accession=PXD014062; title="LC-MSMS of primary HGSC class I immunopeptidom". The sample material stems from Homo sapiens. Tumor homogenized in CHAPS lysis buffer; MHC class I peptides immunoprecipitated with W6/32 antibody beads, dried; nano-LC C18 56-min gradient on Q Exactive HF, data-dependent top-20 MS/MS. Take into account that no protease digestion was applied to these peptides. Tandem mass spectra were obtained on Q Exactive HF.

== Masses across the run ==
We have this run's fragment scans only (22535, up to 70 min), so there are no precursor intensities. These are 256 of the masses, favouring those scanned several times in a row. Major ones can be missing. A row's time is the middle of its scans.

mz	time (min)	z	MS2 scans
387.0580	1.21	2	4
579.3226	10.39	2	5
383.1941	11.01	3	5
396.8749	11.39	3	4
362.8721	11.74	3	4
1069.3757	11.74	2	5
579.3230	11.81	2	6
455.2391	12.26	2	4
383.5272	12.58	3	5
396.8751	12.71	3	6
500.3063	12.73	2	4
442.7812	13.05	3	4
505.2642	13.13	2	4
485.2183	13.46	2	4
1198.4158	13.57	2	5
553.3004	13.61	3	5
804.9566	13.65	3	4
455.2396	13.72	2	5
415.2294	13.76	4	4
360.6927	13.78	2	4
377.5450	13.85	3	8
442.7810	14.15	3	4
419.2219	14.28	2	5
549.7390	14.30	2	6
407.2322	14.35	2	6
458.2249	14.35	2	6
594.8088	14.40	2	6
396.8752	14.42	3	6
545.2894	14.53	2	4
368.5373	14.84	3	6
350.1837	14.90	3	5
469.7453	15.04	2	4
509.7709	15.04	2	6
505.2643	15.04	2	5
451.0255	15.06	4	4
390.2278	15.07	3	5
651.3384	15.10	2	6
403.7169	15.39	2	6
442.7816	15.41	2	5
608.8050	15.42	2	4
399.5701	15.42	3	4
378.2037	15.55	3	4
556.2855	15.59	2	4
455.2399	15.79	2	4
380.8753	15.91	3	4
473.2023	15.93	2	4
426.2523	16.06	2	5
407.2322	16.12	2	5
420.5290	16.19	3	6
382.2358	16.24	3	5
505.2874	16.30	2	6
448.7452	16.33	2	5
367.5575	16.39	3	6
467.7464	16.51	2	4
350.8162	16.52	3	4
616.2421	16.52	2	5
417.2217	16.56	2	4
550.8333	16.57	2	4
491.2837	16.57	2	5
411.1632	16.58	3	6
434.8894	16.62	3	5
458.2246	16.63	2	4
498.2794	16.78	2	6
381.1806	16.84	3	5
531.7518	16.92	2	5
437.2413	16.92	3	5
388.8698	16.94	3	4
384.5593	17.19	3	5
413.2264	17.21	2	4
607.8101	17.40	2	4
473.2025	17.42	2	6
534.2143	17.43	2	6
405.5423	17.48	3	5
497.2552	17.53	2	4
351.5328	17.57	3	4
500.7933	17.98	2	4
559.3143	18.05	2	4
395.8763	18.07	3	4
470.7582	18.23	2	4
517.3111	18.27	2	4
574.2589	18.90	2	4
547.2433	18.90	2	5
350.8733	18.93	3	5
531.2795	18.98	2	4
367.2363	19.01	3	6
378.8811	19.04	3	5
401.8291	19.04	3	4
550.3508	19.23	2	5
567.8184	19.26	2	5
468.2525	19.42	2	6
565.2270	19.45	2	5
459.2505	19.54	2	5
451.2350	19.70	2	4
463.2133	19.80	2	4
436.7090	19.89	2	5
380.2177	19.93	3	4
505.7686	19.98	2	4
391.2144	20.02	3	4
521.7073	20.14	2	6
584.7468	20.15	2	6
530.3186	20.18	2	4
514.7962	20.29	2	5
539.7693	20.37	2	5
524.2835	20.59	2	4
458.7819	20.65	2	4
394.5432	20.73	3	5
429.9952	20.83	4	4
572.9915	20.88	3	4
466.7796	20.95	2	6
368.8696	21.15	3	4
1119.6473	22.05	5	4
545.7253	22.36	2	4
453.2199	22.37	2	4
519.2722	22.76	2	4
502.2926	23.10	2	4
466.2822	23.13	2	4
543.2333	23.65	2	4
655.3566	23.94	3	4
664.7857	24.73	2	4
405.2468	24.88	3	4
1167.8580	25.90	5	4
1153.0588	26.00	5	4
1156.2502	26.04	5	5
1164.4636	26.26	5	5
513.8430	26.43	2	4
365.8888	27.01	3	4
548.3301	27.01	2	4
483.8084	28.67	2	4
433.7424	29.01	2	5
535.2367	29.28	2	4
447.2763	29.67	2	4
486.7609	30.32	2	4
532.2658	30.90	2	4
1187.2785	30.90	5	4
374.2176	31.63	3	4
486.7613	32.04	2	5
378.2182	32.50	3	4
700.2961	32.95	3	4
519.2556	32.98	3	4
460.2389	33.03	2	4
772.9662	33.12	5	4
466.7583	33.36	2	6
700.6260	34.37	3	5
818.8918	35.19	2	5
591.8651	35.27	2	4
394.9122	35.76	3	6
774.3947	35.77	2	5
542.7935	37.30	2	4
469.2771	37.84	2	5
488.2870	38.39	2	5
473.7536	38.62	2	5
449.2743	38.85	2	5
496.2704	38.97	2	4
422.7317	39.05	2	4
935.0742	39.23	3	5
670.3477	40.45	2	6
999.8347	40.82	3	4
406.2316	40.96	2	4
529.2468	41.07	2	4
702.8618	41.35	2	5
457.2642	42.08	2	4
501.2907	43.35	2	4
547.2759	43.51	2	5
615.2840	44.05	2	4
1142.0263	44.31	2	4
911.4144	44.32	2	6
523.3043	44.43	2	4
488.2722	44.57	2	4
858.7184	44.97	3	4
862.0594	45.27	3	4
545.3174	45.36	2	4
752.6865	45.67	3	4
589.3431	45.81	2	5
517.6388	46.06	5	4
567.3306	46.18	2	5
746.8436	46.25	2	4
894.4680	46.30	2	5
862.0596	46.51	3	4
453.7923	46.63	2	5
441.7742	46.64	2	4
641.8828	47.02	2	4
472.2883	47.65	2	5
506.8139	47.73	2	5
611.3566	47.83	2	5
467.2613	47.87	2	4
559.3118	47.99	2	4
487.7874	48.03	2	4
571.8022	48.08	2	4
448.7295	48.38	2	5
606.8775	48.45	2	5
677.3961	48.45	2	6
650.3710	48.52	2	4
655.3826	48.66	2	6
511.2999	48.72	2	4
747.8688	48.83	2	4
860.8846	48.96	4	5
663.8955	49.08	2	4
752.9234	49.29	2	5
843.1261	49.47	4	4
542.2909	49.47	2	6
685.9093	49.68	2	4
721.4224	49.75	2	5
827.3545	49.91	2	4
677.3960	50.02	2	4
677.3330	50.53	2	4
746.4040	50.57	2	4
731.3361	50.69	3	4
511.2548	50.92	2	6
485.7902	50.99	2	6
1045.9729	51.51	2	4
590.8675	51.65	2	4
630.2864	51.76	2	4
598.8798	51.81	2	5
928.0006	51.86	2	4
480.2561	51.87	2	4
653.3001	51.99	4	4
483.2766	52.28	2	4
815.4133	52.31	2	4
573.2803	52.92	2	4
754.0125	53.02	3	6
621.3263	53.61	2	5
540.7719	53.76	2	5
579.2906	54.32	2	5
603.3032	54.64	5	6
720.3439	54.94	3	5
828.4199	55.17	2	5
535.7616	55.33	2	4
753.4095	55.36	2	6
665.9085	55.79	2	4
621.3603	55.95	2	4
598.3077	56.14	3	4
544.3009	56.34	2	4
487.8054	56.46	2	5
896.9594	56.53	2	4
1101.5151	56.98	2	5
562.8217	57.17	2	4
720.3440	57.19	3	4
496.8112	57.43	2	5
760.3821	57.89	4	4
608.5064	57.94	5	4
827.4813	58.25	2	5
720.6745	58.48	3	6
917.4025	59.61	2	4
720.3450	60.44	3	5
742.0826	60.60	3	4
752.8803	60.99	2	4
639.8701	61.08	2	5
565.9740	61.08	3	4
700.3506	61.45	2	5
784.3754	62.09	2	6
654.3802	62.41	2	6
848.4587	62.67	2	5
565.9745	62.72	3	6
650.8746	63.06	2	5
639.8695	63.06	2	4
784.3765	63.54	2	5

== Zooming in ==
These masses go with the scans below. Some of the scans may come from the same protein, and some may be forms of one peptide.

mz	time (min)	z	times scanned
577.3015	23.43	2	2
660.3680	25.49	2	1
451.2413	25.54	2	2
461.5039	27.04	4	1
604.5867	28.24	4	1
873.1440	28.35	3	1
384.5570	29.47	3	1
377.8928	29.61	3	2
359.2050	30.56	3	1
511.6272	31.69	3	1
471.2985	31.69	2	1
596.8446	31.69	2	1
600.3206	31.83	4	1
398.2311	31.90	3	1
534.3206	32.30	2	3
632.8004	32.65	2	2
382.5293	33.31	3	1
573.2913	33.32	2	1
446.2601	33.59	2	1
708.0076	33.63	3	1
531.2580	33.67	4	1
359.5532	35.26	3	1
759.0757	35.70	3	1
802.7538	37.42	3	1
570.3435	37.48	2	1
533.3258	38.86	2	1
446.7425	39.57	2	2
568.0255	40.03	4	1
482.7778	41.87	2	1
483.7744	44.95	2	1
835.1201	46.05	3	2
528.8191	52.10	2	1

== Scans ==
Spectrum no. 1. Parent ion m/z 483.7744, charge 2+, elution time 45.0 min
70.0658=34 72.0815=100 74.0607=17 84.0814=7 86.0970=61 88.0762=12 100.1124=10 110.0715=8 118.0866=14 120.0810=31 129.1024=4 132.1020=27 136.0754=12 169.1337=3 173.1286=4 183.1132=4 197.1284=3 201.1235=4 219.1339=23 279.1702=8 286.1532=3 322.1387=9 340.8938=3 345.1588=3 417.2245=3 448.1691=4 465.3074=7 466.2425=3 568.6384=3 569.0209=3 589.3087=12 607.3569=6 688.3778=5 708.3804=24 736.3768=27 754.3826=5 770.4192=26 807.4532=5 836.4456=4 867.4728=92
Assignments: 132.1020 y1 | 279.1702 y2 | 607.3569 y5 | 770.4192 y6 | 867.4728 y7 | 197.1284 b2 | 688.3778 b6 | 169.1337 a2 | 417.2245 internal PYR | 589.3087 internal PYRAT | 736.3768 internal PYRATF | 70.0658 P immonium | 72.0815 V immonium | 74.0607 T immonium | 86.0970 L/I immonium | 120.0810 F immonium | 136.0754 Y immonium
Best candidate: VPYRATFI (90%)

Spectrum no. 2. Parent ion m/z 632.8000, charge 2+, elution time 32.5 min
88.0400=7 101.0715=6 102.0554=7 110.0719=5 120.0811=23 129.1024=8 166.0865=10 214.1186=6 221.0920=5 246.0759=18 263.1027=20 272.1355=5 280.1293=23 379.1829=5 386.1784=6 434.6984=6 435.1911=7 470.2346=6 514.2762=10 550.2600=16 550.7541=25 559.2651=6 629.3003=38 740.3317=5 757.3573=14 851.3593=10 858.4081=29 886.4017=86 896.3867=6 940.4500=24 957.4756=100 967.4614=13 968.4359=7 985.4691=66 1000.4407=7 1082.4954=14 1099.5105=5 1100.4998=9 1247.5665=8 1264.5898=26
Assignments: 166.0865 y1 | 280.1293 y2 | 272.1355 b2 | 386.1784 b3 | 514.2762 b4 | 629.3003 b5 | 757.3573 b6 | 379.1829 b6²⁺ | 886.4017 b7 | 985.4691 b8 | 1099.5105 b9 | 550.2600 b9²⁺ | 263.1027 y2-NH3 | 740.3317 b6-NH3 | 434.6984 b7-H2O²⁺ | 435.1911 b7-NH3²⁺ | 967.4614 b8-H2O | 968.4359 b8-NH3 | 1082.4954 b9-NH3 | 88.0400 a1 | 858.4081 a7 | 957.4756 a8 | 1264.5898 precursor | 214.1186 internal VN | 101.0715 Q immonium | 102.0554 E immonium | 120.0811 F immonium
Best candidate: DRNKDQEVNF (99%)

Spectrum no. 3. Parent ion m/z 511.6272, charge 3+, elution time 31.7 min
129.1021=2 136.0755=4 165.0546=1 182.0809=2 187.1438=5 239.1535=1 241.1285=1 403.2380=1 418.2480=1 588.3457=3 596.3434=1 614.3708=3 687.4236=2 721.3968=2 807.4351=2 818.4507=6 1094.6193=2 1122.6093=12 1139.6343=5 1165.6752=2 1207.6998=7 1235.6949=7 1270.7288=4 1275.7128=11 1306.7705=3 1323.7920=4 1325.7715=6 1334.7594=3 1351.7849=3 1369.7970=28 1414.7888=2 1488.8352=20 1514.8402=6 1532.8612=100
Assignments: 182.0809 y1 | 721.3968 y6 | 818.4507 y7 | 1275.7128 y11 | 614.3708 b5 | 1139.6343 b10 | 1351.7849 b12 | 1414.7888 y12-NH3 | 241.1285 b2-NH3 | 1122.6093 b10-NH3 | 1235.6949 b11-NH3 | 1334.7594 b12-NH3 | 1323.7920 a12 | 1532.8612 precursor | 136.0755 Y immonium
Best candidate: TRLSRTPGNRIVY (99%)

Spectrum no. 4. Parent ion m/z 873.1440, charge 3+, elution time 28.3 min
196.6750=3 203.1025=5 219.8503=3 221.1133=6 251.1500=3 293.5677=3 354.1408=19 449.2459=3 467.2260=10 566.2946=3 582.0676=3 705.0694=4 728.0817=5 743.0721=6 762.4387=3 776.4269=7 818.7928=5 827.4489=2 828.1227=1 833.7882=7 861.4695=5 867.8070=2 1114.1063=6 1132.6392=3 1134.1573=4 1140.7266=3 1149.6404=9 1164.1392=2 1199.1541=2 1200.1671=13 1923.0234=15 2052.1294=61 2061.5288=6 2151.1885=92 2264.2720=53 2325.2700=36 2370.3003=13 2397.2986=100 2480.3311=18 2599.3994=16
Assignments: 221.1133 y2 | 2052.1294 y19 | 2151.1885 y20 | 2264.2720 y21 | 1132.6392 y21²⁺ | 354.1408 b3 | 467.2260 b4 | 566.2946 b5 | 1114.1063 b20²⁺ | 2397.2986 b22 | 1199.1541 b22²⁺ | 203.1025 y2-H2O | 2480.3311 b23-H2O | 251.1500 internal HL
Best candidate: TDHLVKTHTRVSVQRTQAPAVATT (60%); something unlisted (40%)

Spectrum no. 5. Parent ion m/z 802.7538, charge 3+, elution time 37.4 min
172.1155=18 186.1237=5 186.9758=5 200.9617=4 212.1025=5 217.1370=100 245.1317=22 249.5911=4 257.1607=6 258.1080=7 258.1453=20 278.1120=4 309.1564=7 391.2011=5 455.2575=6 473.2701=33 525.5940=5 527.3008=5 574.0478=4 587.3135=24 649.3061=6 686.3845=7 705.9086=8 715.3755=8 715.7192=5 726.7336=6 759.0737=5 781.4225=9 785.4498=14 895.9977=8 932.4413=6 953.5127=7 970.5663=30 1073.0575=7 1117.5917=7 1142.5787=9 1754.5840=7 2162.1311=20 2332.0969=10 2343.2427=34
Assignments: 473.2701 y4 | 587.3135 y5 | 686.3845 y6 | 785.4498 y7 | 970.5663 y9 | 1117.5917 y10 | 781.4225 y14²⁺ | 895.9977 y16²⁺ | 2162.1311 y19 | 759.0737 y20³⁺ | 245.1317 b2 | 932.4413 b8 | 1142.5787 b10 | 257.1607 y2-H2O | 258.1453 y2-NH3 | 455.2575 y4-H2O | 1073.0575 y19-NH3²⁺ | 217.1370 a2 | 186.1237 internal GK | 212.1025 internal NP | 258.1080 internal EQ
Best candidate: MIEQNTKSPLFM(ox)GKVVNPTQK (99%)

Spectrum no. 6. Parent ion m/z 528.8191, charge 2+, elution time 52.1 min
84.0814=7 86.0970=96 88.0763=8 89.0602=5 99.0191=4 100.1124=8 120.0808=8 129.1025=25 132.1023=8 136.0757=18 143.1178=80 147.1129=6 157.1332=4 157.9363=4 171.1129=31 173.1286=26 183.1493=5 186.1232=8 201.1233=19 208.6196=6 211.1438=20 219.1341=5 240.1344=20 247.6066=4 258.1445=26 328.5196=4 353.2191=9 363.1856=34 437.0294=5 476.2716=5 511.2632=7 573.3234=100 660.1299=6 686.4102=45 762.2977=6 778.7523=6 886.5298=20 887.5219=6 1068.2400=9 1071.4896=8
Assignments: 147.1129 y1 | 363.1856 y3 | 476.2716 y4 | 573.3234 y5 | 686.4102 y6 | 886.5298 y8 | 171.1129 b2 | 258.1445 b3 | 129.1025 y1-H2O | 240.1344 b3-H2O | 353.2191 b4-H2O | 143.1178 a2 | 173.1286 internal LS-CO | 183.1493 internal LP-CO | 201.1233 internal LS | 211.1438 internal LP | 84.0814 K-NH3 immonium | 86.0970 L/I immonium
Best candidate: GLSLLPLSEK (99%)

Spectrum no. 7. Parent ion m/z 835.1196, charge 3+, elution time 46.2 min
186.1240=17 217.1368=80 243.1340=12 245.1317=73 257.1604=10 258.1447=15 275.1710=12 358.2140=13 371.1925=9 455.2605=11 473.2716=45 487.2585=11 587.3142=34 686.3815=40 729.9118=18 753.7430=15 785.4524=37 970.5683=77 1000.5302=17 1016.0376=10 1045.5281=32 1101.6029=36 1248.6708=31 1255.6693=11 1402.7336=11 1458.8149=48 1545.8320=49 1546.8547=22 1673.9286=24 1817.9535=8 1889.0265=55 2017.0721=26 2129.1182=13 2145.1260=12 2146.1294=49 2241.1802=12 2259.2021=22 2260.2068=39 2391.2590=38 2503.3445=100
Against scan 5, the neutral mass is about 97.10 Da heavier. The peaks in common include that scan's y4, y5, y6, y7 and y9. Moved by the same mass: that scan's y19 to 2259.2021 (y20 here).
Assignments: 275.1710 y2 | 473.2716 y4 | 587.3142 y5 | 686.3815 y6 | 785.4524 y7 | 970.5683 y9 | 1101.6029 y10 | 1248.6708 y11 | 1458.8149 y13 | 729.9118 y13²⁺ | 1545.8320 y14 | 1673.9286 y15 | 1889.0265 y17 | 2017.0721 y18 | 2146.1294 y19 | 2259.2021 y20 | 753.7430 y20³⁺ | 245.1317 b2 | 358.2140 b3 | 487.2585 b4 | 1045.5281 b9 | 1255.6693 b11 | 1402.7336 b12 | 1817.9535 b16 | 1016.0376 b18²⁺ | 257.1604 y2-H2O | 258.1447 y2-NH3 | 455.2605 y4-H2O | 1000.5302 y18-NH3²⁺ | 2129.1182 y19-NH3 | 2241.1802 y20-H2O | 217.1368 a2 | 2503.3445 precursor | 186.1240 internal GK | 243.1340 internal IE | 371.1925 internal IEQ | 2260.2068 y20 13C
Best candidate: LMIEQNTKSPLFMGKVVNPTQK (99%)

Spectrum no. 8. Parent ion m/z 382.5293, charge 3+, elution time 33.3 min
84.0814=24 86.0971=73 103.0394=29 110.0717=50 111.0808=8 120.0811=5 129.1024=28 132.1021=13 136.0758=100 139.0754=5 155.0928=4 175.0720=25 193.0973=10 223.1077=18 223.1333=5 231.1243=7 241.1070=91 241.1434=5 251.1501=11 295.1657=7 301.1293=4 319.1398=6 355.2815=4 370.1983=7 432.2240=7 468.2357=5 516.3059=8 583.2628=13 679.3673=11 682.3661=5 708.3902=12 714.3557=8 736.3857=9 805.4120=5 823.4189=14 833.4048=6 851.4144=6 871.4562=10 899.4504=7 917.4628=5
Assignments: 132.1021 y1 | 295.1657 y2 | 432.2240 y3 | 682.3661 y5 | 714.3557 b6 | 851.4144 b7 | 583.2628 b5-H2O | 833.4048 b7-H2O | 823.4189 a7 | 251.1501 internal HI | 301.1293 internal HY | 516.3059 internal KHIH | 84.0814 K-NH3 immonium | 86.0971 L/I immonium | 110.0717 H immonium | 136.0758 Y immonium
Best candidate: DGYKHIHYI (99%)

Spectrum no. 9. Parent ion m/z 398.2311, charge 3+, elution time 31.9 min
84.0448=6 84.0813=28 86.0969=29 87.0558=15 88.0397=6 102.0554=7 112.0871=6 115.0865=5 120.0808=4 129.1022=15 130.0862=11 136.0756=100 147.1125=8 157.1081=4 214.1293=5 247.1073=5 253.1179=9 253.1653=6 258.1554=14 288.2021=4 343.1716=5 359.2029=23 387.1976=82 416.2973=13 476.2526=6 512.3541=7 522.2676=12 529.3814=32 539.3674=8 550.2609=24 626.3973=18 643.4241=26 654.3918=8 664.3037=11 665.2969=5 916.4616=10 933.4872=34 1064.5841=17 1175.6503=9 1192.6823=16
Assignments: 147.1125 y1 | 416.2973 y3 | 529.3814 y4 | 643.4241 y5 | 258.1554 b2 | 387.1976 b3 | 550.2609 b4 | 664.3037 b5 | 933.4872 b7 | 129.1022 y1-H2O | 130.0862 y1-NH3 | 512.3541 y4-NH3 | 626.3973 y5-NH3 | 916.4616 b7-NH3 | 359.2029 a3 | 522.2676 a4 | 1192.6823 precursor | 84.0448 E-H2O immonium | 84.0813 K-NH3 immonium | 86.0969 L/I immonium | 87.0558 N immonium | 102.0554 E immonium | 112.0871 R-NH3 immonium | 136.0756 Y immonium
Best candidate: RTEYNLRLK (99%)

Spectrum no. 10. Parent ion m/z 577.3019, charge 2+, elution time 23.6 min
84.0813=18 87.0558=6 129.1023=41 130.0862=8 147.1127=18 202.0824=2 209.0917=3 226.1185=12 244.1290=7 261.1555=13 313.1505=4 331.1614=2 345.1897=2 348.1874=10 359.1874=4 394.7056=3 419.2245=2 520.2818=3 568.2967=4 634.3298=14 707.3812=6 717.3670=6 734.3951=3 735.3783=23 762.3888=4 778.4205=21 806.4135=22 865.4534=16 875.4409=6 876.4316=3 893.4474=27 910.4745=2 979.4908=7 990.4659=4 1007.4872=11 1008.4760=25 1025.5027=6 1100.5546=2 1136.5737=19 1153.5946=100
Assignments: 147.1127 y1 | 261.1555 y2 | 348.1874 y3 | 419.2245 y4 | 520.2818 b4 | 634.3298 b5 | 735.3783 b6 | 806.4135 b7 | 893.4474 b8 | 1007.4872 b9 | 129.1023 y1-H2O | 130.0862 y1-NH3 | 244.1290 y2-NH3 | 331.1614 y3-NH3 | 979.4908 y9-H2O | 717.3670 b6-H2O | 359.1874 b6-H2O²⁺ | 394.7056 b7-H2O²⁺ | 875.4409 b8-H2O | 990.4659 b9-NH3 | 707.3812 a6 | 778.4205 a7 | 865.4534 a8 | 568.2967 precursor-H2O²⁺ | 1153.5946 precursor | 202.0824 internal SN | 84.0813 K-NH3 immonium | 87.0558 N immonium
Best candidate: RLSYNTASNK (99%)

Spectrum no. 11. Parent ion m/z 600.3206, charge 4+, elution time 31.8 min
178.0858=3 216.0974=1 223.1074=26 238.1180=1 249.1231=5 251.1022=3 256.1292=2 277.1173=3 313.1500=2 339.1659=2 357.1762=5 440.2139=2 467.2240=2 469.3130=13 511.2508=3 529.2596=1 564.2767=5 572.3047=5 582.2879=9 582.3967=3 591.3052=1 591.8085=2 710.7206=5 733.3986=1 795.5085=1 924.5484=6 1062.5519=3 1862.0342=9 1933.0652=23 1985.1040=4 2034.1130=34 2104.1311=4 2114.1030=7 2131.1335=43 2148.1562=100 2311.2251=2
Assignments: 1862.0342 y16 | 1933.0652 y17 | 2034.1130 y18 | 2148.1562 y19 | 2311.2251 y20 | 251.1022 b2 | 2131.1335 y19-NH3 | 223.1074 a2 | 216.0974 internal NT | 238.1180 internal TPG-H2O | 256.1292 internal TPG
Best candidate: SYNTASNKTRLSRTPGNRIVY (90%)

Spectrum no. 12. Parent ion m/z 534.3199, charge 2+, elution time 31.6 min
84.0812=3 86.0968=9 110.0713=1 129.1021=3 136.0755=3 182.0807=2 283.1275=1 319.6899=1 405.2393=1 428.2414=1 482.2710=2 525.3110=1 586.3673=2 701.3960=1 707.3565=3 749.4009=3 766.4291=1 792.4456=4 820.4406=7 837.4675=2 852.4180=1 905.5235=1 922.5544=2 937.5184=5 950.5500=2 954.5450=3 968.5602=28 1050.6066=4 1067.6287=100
Assignments: 586.3673 y5 | 701.3960 y6 | 954.5450 y8 | 482.2710 b4 | 319.6899 b5²⁺ | 766.4291 b6 | 837.4675 b7 | 950.5500 b8 | 937.5184 y8-NH3 | 749.4009 b6-NH3 | 820.4406 b7-NH3 | 922.5544 a8 | 525.3110 precursor-H2O²⁺ | 1067.6287 precursor | 86.0968 L/I immonium
Best candidate: LPRDRQALV (99%)

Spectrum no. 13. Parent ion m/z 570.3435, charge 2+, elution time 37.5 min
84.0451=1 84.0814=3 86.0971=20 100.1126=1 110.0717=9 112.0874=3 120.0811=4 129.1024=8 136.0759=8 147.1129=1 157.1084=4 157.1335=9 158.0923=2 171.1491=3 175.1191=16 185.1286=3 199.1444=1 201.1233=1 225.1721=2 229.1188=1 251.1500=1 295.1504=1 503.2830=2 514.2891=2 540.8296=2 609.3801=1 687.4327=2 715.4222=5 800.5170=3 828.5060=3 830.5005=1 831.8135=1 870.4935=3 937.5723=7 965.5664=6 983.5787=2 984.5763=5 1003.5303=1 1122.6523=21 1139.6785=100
Assignments: 175.1191 y1 | 609.3801 y5 | 870.4935 y7 | 983.5787 y8 | 715.4222 b6 | 828.5060 b7 | 965.5664 b8 | 157.1084 y1-H2O | 158.0923 y1-NH3 | 295.1504 y2-NH3 | 687.4327 a6 | 800.5170 a7 | 937.5723 a8 | 1139.6785 precursor | 86.0971 L/I immonium | 110.0717 H immonium | 112.0874 R-NH3 immonium | 120.0811 F immonium
Best candidate: RLFNAIIHR (99%)

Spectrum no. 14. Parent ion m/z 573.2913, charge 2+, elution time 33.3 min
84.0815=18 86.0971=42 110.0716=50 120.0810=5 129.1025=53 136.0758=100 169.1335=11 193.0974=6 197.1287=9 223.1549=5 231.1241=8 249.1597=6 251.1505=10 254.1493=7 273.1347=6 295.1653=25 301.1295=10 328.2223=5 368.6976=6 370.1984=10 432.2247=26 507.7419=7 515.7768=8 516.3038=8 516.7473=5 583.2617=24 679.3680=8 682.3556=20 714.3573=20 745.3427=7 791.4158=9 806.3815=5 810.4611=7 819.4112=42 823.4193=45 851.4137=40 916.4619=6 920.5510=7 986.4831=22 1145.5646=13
The same neutral mass as scan 8, in a different charge state and at about the same time. The peaks in common include scan 8's b6, b7, y2 and y3.
Assignments: 295.1653 y2 | 432.2247 y3 | 810.4611 y6 | 515.7768 y8²⁺ | 714.3573 b6 | 851.4137 b7 | 507.7419 b8²⁺ | 583.2617 b5-H2O | 823.4193 a7 | 223.1549 internal HI-CO | 251.1505 internal HI | 273.1347 internal HY-CO | 301.1295 internal HY | 516.3038 internal KHIH | 84.0815 K-NH3 immonium | 86.0971 L/I immonium | 110.0716 H immonium | 136.0758 Y immonium
Best candidate: DGYKHIHYI (99%)

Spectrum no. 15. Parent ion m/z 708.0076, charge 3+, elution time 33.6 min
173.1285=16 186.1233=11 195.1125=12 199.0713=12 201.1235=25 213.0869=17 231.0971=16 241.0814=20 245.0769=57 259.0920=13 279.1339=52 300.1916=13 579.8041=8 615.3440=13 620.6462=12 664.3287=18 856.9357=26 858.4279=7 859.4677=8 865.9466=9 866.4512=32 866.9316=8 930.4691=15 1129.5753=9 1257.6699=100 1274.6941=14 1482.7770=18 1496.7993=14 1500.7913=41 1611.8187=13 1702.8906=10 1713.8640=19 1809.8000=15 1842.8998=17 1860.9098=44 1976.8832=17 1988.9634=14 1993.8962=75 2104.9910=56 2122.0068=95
Assignments: 1993.8962 y16 | 186.1233 b2 | 579.8041 b9²⁺ | 1257.6699 b10 | 1500.7913 b12 | 865.9466 b14²⁺ | 930.4691 b15²⁺ | 1988.9634 b16 | 245.0769 y2-H2O | 1976.8832 y16-NH3 | 1482.7770 b12-H2O | 1713.8640 b14-NH3 | 856.9357 b14-H2O²⁺ | 1842.8998 b15-NH3 | 2122.0068 precursor | 213.0869 internal TE-H2O | 231.0971 internal TE | 241.0814 internal EE-H2O | 259.0920 internal EE
Best candidate: KGKWERPFEVKDTEEED (99%)

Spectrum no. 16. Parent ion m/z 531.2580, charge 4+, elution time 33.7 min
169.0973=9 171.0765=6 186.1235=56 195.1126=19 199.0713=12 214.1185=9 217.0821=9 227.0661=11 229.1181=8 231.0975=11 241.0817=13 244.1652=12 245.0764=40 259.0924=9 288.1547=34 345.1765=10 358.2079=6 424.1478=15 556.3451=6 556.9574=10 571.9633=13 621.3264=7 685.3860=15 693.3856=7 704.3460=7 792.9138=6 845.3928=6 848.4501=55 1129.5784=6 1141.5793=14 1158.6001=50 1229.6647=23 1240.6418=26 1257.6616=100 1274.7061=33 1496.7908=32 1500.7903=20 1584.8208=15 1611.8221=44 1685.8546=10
The same neutral mass as scan 15, at another charge and at about the same time. Recurring here: that scan's b2, b10 and b12.
Assignments: 186.1235 b2 | 1158.6001 b9 | 1257.6616 b10 | 693.3856 b11²⁺ | 1500.7903 b12 | 245.0764 y2-H2O | 169.0973 b2-NH3 | 1141.5793 b9-NH3 | 1240.6418 b10-NH3 | 1584.8208 b13-NH3 | 792.9138 b13-NH3²⁺ | 199.0713 internal DT-H2O | 217.0821 internal DT | 229.1181 internal EV | 231.0975 internal TE | 241.0817 internal EE-H2O | 259.0924 internal EE | 345.1765 internal KDT
Best candidate: KGKWERPFEVKDTEEED (90%)

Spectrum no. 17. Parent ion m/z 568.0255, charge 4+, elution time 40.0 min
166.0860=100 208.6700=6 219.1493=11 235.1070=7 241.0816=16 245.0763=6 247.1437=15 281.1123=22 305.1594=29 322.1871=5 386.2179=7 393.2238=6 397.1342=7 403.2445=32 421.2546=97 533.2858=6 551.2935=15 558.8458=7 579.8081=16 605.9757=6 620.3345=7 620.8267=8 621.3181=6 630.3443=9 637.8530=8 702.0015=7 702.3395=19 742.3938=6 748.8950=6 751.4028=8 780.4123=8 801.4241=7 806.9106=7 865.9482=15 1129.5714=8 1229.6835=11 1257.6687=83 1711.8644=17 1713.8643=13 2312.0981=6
Relative to scan 15, this peptide measures about 147.07 Da heavier. Recurring here: scan 15's b9²⁺, b10 and b14²⁺.
Assignments: 166.0860 y1 | 281.1123 y2 | 393.2238 b6²⁺ | 579.8081 b9²⁺ | 1257.6687 b10 | 801.4241 b13²⁺ | 865.9482 b14²⁺ | 702.0015 b17³⁺ | 620.3345 b10-H2O²⁺ | 620.8267 b10-NH3²⁺ | 742.3938 b12-NH3²⁺ | 1713.8643 b14-NH3 | 1229.6835 a10 | 245.0763 internal ED
Best candidate: KGKWERPFEVKDTEEEDF (90%)

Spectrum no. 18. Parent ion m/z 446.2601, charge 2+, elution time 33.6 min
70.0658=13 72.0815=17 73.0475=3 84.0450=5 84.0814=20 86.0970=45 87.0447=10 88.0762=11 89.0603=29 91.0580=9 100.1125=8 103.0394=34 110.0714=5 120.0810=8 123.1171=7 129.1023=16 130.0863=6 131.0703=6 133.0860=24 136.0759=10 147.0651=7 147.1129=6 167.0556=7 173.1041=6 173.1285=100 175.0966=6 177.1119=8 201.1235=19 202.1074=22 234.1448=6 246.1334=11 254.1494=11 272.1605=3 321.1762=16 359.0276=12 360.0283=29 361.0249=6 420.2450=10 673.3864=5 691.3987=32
Assignments: 147.1129 y1 | 234.1448 y2 | 321.1762 y3 | 420.2450 y4 | 691.3987 y7 | 201.1235 b2 | 129.1023 y1-H2O | 130.0863 y1-NH3 | 673.3864 y7-H2O | 173.1285 a2 | 254.1494 internal LGT-H2O | 272.1605 internal LGT | 72.0815 V immonium | 84.0814 K-NH3 immonium | 86.0970 L/I immonium
Best candidate: SLGTIVSSK (99%)

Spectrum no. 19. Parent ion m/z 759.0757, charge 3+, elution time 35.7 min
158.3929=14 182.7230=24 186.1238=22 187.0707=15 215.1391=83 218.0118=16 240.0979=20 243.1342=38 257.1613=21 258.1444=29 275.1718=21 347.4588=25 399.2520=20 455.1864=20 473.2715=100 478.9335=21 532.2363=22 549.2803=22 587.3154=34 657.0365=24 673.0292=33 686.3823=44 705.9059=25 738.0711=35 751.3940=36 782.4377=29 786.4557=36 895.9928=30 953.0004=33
Compared with scan 5, the neutral mass is about 131.03 Da lighter. Recurring here: scan 5's y4, y5, y6 and y16²⁺.
Assignments: 275.1718 y2 | 473.2715 y4 | 587.3154 y5 | 686.3823 y6 | 895.9928 y16²⁺ | 243.1342 b2 | 257.1613 y2-H2O | 258.1444 y2-NH3 | 215.1391 a2 | 186.1238 internal GK
Best candidate: IEQNTKSPLFM(ox)GKVVNPTQK (90%)

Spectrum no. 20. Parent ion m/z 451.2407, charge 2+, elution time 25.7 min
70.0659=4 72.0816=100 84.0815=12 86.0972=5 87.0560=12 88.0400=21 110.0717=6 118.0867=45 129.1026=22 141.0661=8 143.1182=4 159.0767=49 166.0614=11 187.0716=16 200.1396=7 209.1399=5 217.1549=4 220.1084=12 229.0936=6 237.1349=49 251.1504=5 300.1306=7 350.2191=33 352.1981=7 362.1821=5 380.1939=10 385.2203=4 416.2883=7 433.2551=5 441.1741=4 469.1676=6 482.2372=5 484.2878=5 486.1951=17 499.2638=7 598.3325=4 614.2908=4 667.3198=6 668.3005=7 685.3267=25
Assignments: 118.0867 y1 | 217.1549 y2 | 416.2883 y4 | 187.0716 b2 | 486.1951 b5 | 614.2908 b6 | 685.3267 b7 | 469.1676 b5-NH3 | 667.3198 b7-H2O | 668.3005 b7-NH3 | 88.0400 a1 | 159.0767 a2 | 200.1396 internal AK | 229.0936 internal NN | 300.1306 internal ANN | 385.2203 internal NAKA | 72.0816 V immonium | 84.0815 K-NH3 immonium | 87.0560 N immonium
Best candidate: DANNAKAVV (99%)

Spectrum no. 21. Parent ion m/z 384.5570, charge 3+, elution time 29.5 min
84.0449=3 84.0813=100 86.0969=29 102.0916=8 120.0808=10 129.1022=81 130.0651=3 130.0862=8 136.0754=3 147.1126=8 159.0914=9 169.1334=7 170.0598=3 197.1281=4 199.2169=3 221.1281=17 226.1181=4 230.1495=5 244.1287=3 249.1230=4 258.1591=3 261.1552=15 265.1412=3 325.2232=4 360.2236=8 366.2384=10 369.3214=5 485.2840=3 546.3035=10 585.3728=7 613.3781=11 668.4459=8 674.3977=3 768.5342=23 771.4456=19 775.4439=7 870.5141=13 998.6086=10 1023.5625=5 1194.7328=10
Assignments: 147.1126 y1 | 261.1552 y2 | 360.2236 y3 | 546.3035 y4 | 674.3977 y5 | 775.4439 y6 | 1023.5625 y8 | 230.1495 b2 | 129.1022 y1-H2O | 130.0862 y1-NH3 | 244.1287 y2-NH3 | 265.1412 y4-NH3²⁺ | 84.0813 K-NH3 immonium | 120.0808 F immonium | 159.0914 W immonium
Best candidate: KTFTKWVNK (99%)

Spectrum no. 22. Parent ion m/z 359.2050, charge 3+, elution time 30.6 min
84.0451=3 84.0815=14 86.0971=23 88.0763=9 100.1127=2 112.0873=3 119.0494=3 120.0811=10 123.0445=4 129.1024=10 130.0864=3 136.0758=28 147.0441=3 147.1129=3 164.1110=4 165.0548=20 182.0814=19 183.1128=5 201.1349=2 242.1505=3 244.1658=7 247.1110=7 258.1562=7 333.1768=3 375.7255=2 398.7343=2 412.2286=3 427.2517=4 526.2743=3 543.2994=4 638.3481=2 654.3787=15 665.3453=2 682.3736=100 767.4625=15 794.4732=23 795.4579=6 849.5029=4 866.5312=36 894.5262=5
Compared with scan 3, the neutral mass is about 457.27 Da lighter. Recurring here: scan 3's y1. Moved by the same mass: that scan's b10 to 682.3736 (b6 here), b12 to 894.5262 (b8 here).
Assignments: 182.0814 y1 | 258.1562 b2 | 412.2286 b4 | 526.2743 b5 | 682.3736 b6 | 795.4579 b7 | 894.5262 b8 | 665.3453 b6-NH3 | 333.1768 b6-NH3²⁺ | 654.3787 a6 | 767.4625 a7 | 866.5312 a8 | 86.0971 L/I immonium | 112.0873 R-NH3 immonium | 136.0758 Y immonium
Best candidate: RTPGNRIVY (99%)

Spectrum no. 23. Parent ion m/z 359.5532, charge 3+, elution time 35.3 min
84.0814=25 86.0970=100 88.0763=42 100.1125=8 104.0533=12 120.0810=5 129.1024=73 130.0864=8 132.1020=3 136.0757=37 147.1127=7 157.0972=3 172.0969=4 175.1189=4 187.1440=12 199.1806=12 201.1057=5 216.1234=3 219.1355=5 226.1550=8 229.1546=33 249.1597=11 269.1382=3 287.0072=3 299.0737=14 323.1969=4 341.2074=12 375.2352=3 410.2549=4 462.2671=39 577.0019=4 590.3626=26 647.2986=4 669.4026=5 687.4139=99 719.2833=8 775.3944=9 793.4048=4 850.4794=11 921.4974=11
Assignments: 175.1189 y1 | 375.2352 y3 | 462.2671 y4 | 590.3626 y5 | 687.4139 y6 | 850.4794 y7 | 669.4026 y6-H2O | 199.1806 a2 | 226.1550 internal PK | 84.0814 K-NH3 immonium | 86.0970 L/I immonium | 136.0757 Y immonium
Best candidate: LLYPKSLSR (99%)

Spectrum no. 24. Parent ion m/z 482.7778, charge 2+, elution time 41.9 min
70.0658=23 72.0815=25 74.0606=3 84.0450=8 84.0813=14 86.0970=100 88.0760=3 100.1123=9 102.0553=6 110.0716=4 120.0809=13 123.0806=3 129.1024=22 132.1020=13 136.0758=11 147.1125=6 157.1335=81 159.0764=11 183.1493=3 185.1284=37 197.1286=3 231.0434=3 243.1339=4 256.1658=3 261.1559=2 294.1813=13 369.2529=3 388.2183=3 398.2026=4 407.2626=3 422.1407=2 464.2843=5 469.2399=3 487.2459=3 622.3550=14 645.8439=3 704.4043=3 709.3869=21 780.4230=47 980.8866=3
Assignments: 147.1125 y1 | 294.1813 y2 | 407.2626 y3 | 464.2843 y4 | 622.3550 y6 | 709.3869 y7 | 780.4230 y8 | 185.1284 b2 | 256.1658 b3 | 129.1024 y1-H2O | 157.1335 a2 | 159.0764 internal AS | 74.0606 T immonium | 84.0813 K-NH3 immonium | 86.0970 L/I immonium | 120.0809 F immonium
Best candidate: ALASGTGLFK (99%)

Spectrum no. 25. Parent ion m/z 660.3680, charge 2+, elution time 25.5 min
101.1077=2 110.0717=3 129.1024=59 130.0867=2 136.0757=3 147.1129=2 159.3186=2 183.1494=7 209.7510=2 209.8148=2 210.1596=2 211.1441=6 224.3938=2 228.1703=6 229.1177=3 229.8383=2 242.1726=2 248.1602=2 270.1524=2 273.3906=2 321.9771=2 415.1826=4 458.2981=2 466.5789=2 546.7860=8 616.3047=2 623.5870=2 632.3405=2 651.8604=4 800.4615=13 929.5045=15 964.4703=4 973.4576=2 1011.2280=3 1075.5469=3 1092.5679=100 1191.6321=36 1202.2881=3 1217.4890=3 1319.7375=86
Assignments: 147.1129 y1 | 248.1602 y2 | 458.2981 y4 | 800.4615 y7 | 929.5045 y8 | 1092.5679 y9 | 546.7860 y9²⁺ | 1191.6321 y10 | 228.1703 b2 | 129.1024 y1-H2O | 130.0867 y1-NH3 | 1075.5469 y9-NH3 | 210.1596 b2-H2O | 211.1441 b2-NH3 | 101.1077 a1 | 651.8604 precursor-NH3²⁺ | 1319.7375 precursor | 136.0757 Y immonium
Best candidate: KVYEGERPLTK (99%)

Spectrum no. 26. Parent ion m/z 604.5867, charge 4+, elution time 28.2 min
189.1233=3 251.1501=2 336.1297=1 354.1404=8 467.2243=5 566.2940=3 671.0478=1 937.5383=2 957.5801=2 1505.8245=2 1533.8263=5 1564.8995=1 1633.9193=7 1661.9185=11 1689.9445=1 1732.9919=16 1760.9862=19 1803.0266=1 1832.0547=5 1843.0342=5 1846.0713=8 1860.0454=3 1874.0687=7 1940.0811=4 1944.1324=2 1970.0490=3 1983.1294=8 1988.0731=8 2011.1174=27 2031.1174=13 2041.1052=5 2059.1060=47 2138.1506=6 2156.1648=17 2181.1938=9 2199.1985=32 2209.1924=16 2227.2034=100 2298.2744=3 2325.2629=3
Assignments: 189.1233 y2 | 354.1404 b3 | 467.2243 b4 | 566.2940 b5 | 1988.0731 b17 | 2059.1060 b18 | 2156.1648 b19 | 2227.2034 b20 | 336.1297 b3-H2O | 1970.0490 b17-H2O | 2041.1052 b18-H2O | 2138.1506 b19-H2O | 2209.1924 b20-H2O | 2031.1174 a18 | 2199.1985 a20 | 251.1501 internal HL
Best candidate: TDHLVKTHTRVSVQRTQAPAVA (90%)

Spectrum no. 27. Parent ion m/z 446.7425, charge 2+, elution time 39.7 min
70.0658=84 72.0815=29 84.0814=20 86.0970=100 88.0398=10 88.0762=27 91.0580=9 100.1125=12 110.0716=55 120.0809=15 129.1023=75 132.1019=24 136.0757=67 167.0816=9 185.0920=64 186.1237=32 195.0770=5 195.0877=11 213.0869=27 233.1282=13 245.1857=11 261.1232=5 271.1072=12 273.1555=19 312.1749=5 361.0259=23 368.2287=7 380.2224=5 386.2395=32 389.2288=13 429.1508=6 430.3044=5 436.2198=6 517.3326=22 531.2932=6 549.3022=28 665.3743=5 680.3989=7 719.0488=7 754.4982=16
Assignments: 132.1019 y1 | 245.1857 y2 | 430.3044 y4 | 517.3326 y5 | 680.3989 y6 | 389.2288 y7²⁺ | 213.0869 b2 | 380.2224 y7-H2O²⁺ | 195.0770 b2-H2O | 88.0398 a1 | 185.0920 a2 | 186.1237 internal GK | 233.1282 internal PY-CO | 261.1232 internal PY | 273.1555 internal SGK | 386.2395 internal SGKL | 436.2198 internal YSGK | 70.0658 P immonium | 84.0814 K-NH3 immonium | 86.0970 L/I immonium | 136.0757 Y immonium
Best candidate: DPYSGKLI (95%)

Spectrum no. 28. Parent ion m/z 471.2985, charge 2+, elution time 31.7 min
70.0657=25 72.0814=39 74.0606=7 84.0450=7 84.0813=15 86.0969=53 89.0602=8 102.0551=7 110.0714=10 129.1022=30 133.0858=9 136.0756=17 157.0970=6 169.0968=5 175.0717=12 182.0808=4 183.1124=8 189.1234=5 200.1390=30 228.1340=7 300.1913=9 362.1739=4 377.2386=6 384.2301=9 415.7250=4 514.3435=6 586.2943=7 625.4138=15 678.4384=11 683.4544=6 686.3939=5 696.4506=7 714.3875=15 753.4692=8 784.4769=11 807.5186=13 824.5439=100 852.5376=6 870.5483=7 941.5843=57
Assignments: 189.1234 y2 | 228.1340 b2 | 384.2301 b3 | 625.4138 b5 | 696.4506 b6 | 753.4692 b7 | 377.2386 b7²⁺ | 852.5376 b8 | 678.4384 b6-H2O | 200.1390 a2 | 824.5439 a8 | 941.5843 precursor | 72.0814 V immonium | 84.0813 K-NH3 immonium | 86.0969 L/I immonium
Best candidate: NLRLKAGVA (99%)

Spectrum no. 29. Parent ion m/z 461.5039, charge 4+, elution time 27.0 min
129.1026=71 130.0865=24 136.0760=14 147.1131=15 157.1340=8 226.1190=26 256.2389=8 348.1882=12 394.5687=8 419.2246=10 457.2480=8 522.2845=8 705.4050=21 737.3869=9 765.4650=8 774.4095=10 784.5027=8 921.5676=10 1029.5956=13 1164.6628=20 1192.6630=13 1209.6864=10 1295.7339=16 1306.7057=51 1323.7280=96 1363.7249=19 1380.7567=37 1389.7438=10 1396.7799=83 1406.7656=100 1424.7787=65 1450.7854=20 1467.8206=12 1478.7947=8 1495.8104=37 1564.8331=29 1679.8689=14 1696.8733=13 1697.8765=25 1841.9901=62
Compared with scan 10, this peptide measures about 689.40 Da heavier. The peaks in common include scan 10's y1, y3 and y4. Moved by the same mass: scan 10's b4 to 1209.6864 (b9 here), b5 to 1323.7280 (b10 here), b6 to 1424.7787 (b11 here), b7 to 1495.8104 (b12 here).
Assignments: 147.1131 y1 | 348.1882 y3 | 419.2246 y4 | 1209.6864 b9 | 1323.7280 b10 | 1424.7787 b11 | 1495.8104 b12 | 129.1026 y1-H2O | 130.0865 y1-NH3 | 1029.5956 b8-NH3 | 1192.6630 b9-NH3 | 1306.7057 b10-NH3 | 1406.7656 b11-H2O | 1478.7947 b12-NH3 | 1564.8331 b13-H2O | 1679.8689 b14-NH3 | 1295.7339 a10 | 1396.7799 a11 | 1467.8206 a12 | 457.2480 precursor-NH3⁴⁺ | 136.0760 Y immonium
Best candidate: LTYRRRLSYNTASNK (90%)

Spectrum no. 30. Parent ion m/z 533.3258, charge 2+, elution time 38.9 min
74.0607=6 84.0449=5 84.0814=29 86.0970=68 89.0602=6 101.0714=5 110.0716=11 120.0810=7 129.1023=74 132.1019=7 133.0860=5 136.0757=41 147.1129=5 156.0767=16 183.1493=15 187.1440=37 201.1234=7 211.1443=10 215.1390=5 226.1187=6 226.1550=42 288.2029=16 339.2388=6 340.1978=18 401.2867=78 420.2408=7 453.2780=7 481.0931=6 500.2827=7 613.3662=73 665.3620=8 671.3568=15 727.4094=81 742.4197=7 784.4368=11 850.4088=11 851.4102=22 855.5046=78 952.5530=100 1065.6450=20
Assignments: 132.1019 y1 | 288.2029 y2 | 401.2867 y3 | 613.3662 y5 | 727.4094 y6 | 855.5046 y7 | 952.5530 y8 | 211.1443 b2 | 339.2388 b3 | 453.2780 b4 | 665.3620 b6 | 183.1493 a2 | 1065.6450 precursor | 226.1550 internal PK | 340.1978 internal PKN | 84.0814 K-NH3 immonium | 86.0970 L/I immonium
Best candidate: LPKNPDLRI (99%)

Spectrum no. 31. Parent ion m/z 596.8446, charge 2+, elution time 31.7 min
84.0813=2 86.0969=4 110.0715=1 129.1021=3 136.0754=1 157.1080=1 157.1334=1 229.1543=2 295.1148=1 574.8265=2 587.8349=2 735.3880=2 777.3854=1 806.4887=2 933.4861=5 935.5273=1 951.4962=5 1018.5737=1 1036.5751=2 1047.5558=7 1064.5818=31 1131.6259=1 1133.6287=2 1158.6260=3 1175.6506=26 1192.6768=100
Assignments: 806.4887 y6 | 935.5273 y7 | 1036.5751 y8 | 777.3854 b6 | 933.4861 b7 | 129.1021 y1-H2O | 1018.5737 y8-H2O | 587.8349 precursor-H2O²⁺ | 1192.6768 precursor | 84.0813 K-NH3 immonium | 86.0969 L/I immonium | 136.0754 Y immonium
Best candidate: RTEYNLRLK (90%)

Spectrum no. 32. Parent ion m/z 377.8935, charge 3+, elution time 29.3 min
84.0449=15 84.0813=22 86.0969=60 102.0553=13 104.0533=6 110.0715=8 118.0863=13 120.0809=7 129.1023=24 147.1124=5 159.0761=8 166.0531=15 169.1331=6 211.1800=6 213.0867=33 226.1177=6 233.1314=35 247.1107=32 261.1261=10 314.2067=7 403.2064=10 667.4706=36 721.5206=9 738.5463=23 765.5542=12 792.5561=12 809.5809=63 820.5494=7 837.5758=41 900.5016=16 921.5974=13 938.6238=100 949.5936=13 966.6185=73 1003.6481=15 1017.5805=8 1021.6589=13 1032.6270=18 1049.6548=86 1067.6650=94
Assignments: 166.0531 y1 | 667.4706 b5 | 837.5758 b7 | 966.6185 b8 | 820.5494 b7-NH3 | 949.5936 b8-NH3 | 809.5809 a7 | 938.6238 a8 | 84.0449 E-H2O immonium | 84.0813 K-NH3 immonium | 86.0969 L/I immonium | 102.0553 E immonium | 104.0533 M immonium
Best candidate: RLKLRVAEM(ox) (90%)

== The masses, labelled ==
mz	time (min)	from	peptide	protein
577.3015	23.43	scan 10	RLSYNTASNK	RPL34
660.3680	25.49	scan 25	KVYEGERPLTK	HSPA5
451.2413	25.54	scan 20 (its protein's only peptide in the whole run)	DANNAKAVV	CD81 (rests on one peptide)
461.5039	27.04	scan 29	LTYRRRLSYNTASNK	RPL34
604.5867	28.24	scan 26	TDHLVKTHTRVSVQRTQAPAVA	RPS2
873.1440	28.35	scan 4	TDHLVKTHTRVSVQRTQAPAVATT (uncertain)	RPS2, if the peptide is right
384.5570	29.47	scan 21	KTFTKWVNK	PLEC (or a close relative)
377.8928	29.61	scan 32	RLKLRVAEM(ox)	PLEC
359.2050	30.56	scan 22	RTPGNRIVY	RPL34
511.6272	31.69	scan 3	TRLSRTPGNRIVY	RPL34
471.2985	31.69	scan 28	NLRLKAGVA	PLEC
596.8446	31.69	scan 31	RTEYNLRLK	PLEC
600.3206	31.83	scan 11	SYNTASNKTRLSRTPGNRIVY	RPL34
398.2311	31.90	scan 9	RTEYNLRLK	PLEC
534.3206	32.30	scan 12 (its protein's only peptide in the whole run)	LPRDRQALV	CCND3 (rests on one peptide)
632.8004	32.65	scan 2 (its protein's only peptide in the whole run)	DRNKDQEVNF	S100A6 (rests on one peptide)
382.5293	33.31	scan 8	DGYKHIHYI	FAP
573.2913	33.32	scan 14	DGYKHIHYI	FAP
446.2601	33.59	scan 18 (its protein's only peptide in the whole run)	SLGTIVSSK	CPNE2 (rests on one peptide)
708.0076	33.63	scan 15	KGKWERPFEVKDTEEED	SERPINA1
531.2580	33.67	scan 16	KGKWERPFEVKDTEEED	SERPINA1
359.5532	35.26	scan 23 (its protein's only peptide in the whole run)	LLYPKSLSR	CIDEC (rests on one peptide)
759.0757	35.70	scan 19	IEQNTKSPLFM(ox)GKVVNPTQK	SERPINA1
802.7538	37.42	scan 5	MIEQNTKSPLFM(ox)GKVVNPTQK	SERPINA1
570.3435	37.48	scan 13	RLFNAIIHR	PLEC
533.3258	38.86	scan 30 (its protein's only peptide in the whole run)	LPKNPDLRI	PSMD6 (rests on one peptide)
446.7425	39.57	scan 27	DPYSGKLI	PLEC
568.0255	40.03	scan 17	KGKWERPFEVKDTEEEDF	SERPINA1
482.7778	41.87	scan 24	ALASGTGLFK	FAP
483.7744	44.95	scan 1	VPYRATFI	STRADA
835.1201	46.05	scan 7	LMIEQNTKSPLFMGKVVNPTQK	SERPINA1
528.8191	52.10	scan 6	GLSLLPLSEK	PLEC

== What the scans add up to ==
- Scans 3, 10, 11, 22 and 29: 5 peptides of Large ribosomal subunit protein eL34 (RPL34, P49207). These scans cover residues 5-32 of its 117 residues.
- Scans 5, 7, 15, 16, 17 and 19: 5 peptides of Alpha-1-antitrypsin (SERPINA1, P01009). These scans cover residues 215-232 and 397-418 of its 418 residues.
- Scans 6, 9, 13, 21, 27, 28, 31 and 32: 7 peptides of Plectin (PLEC, Q15149). These scans cover residues 183-191, 328-336, 622-634, 2521-2529, 3343-3352 and 4153-4160 of its 4684 residues. 1 of the peptides could also come from a close relative.
- Scans 8, 14 and 24: 2 peptides of Prolyl endopeptidase FAP (FAP, Q12884). These scans cover residues 372-380 and 633-642 of its 760 residues.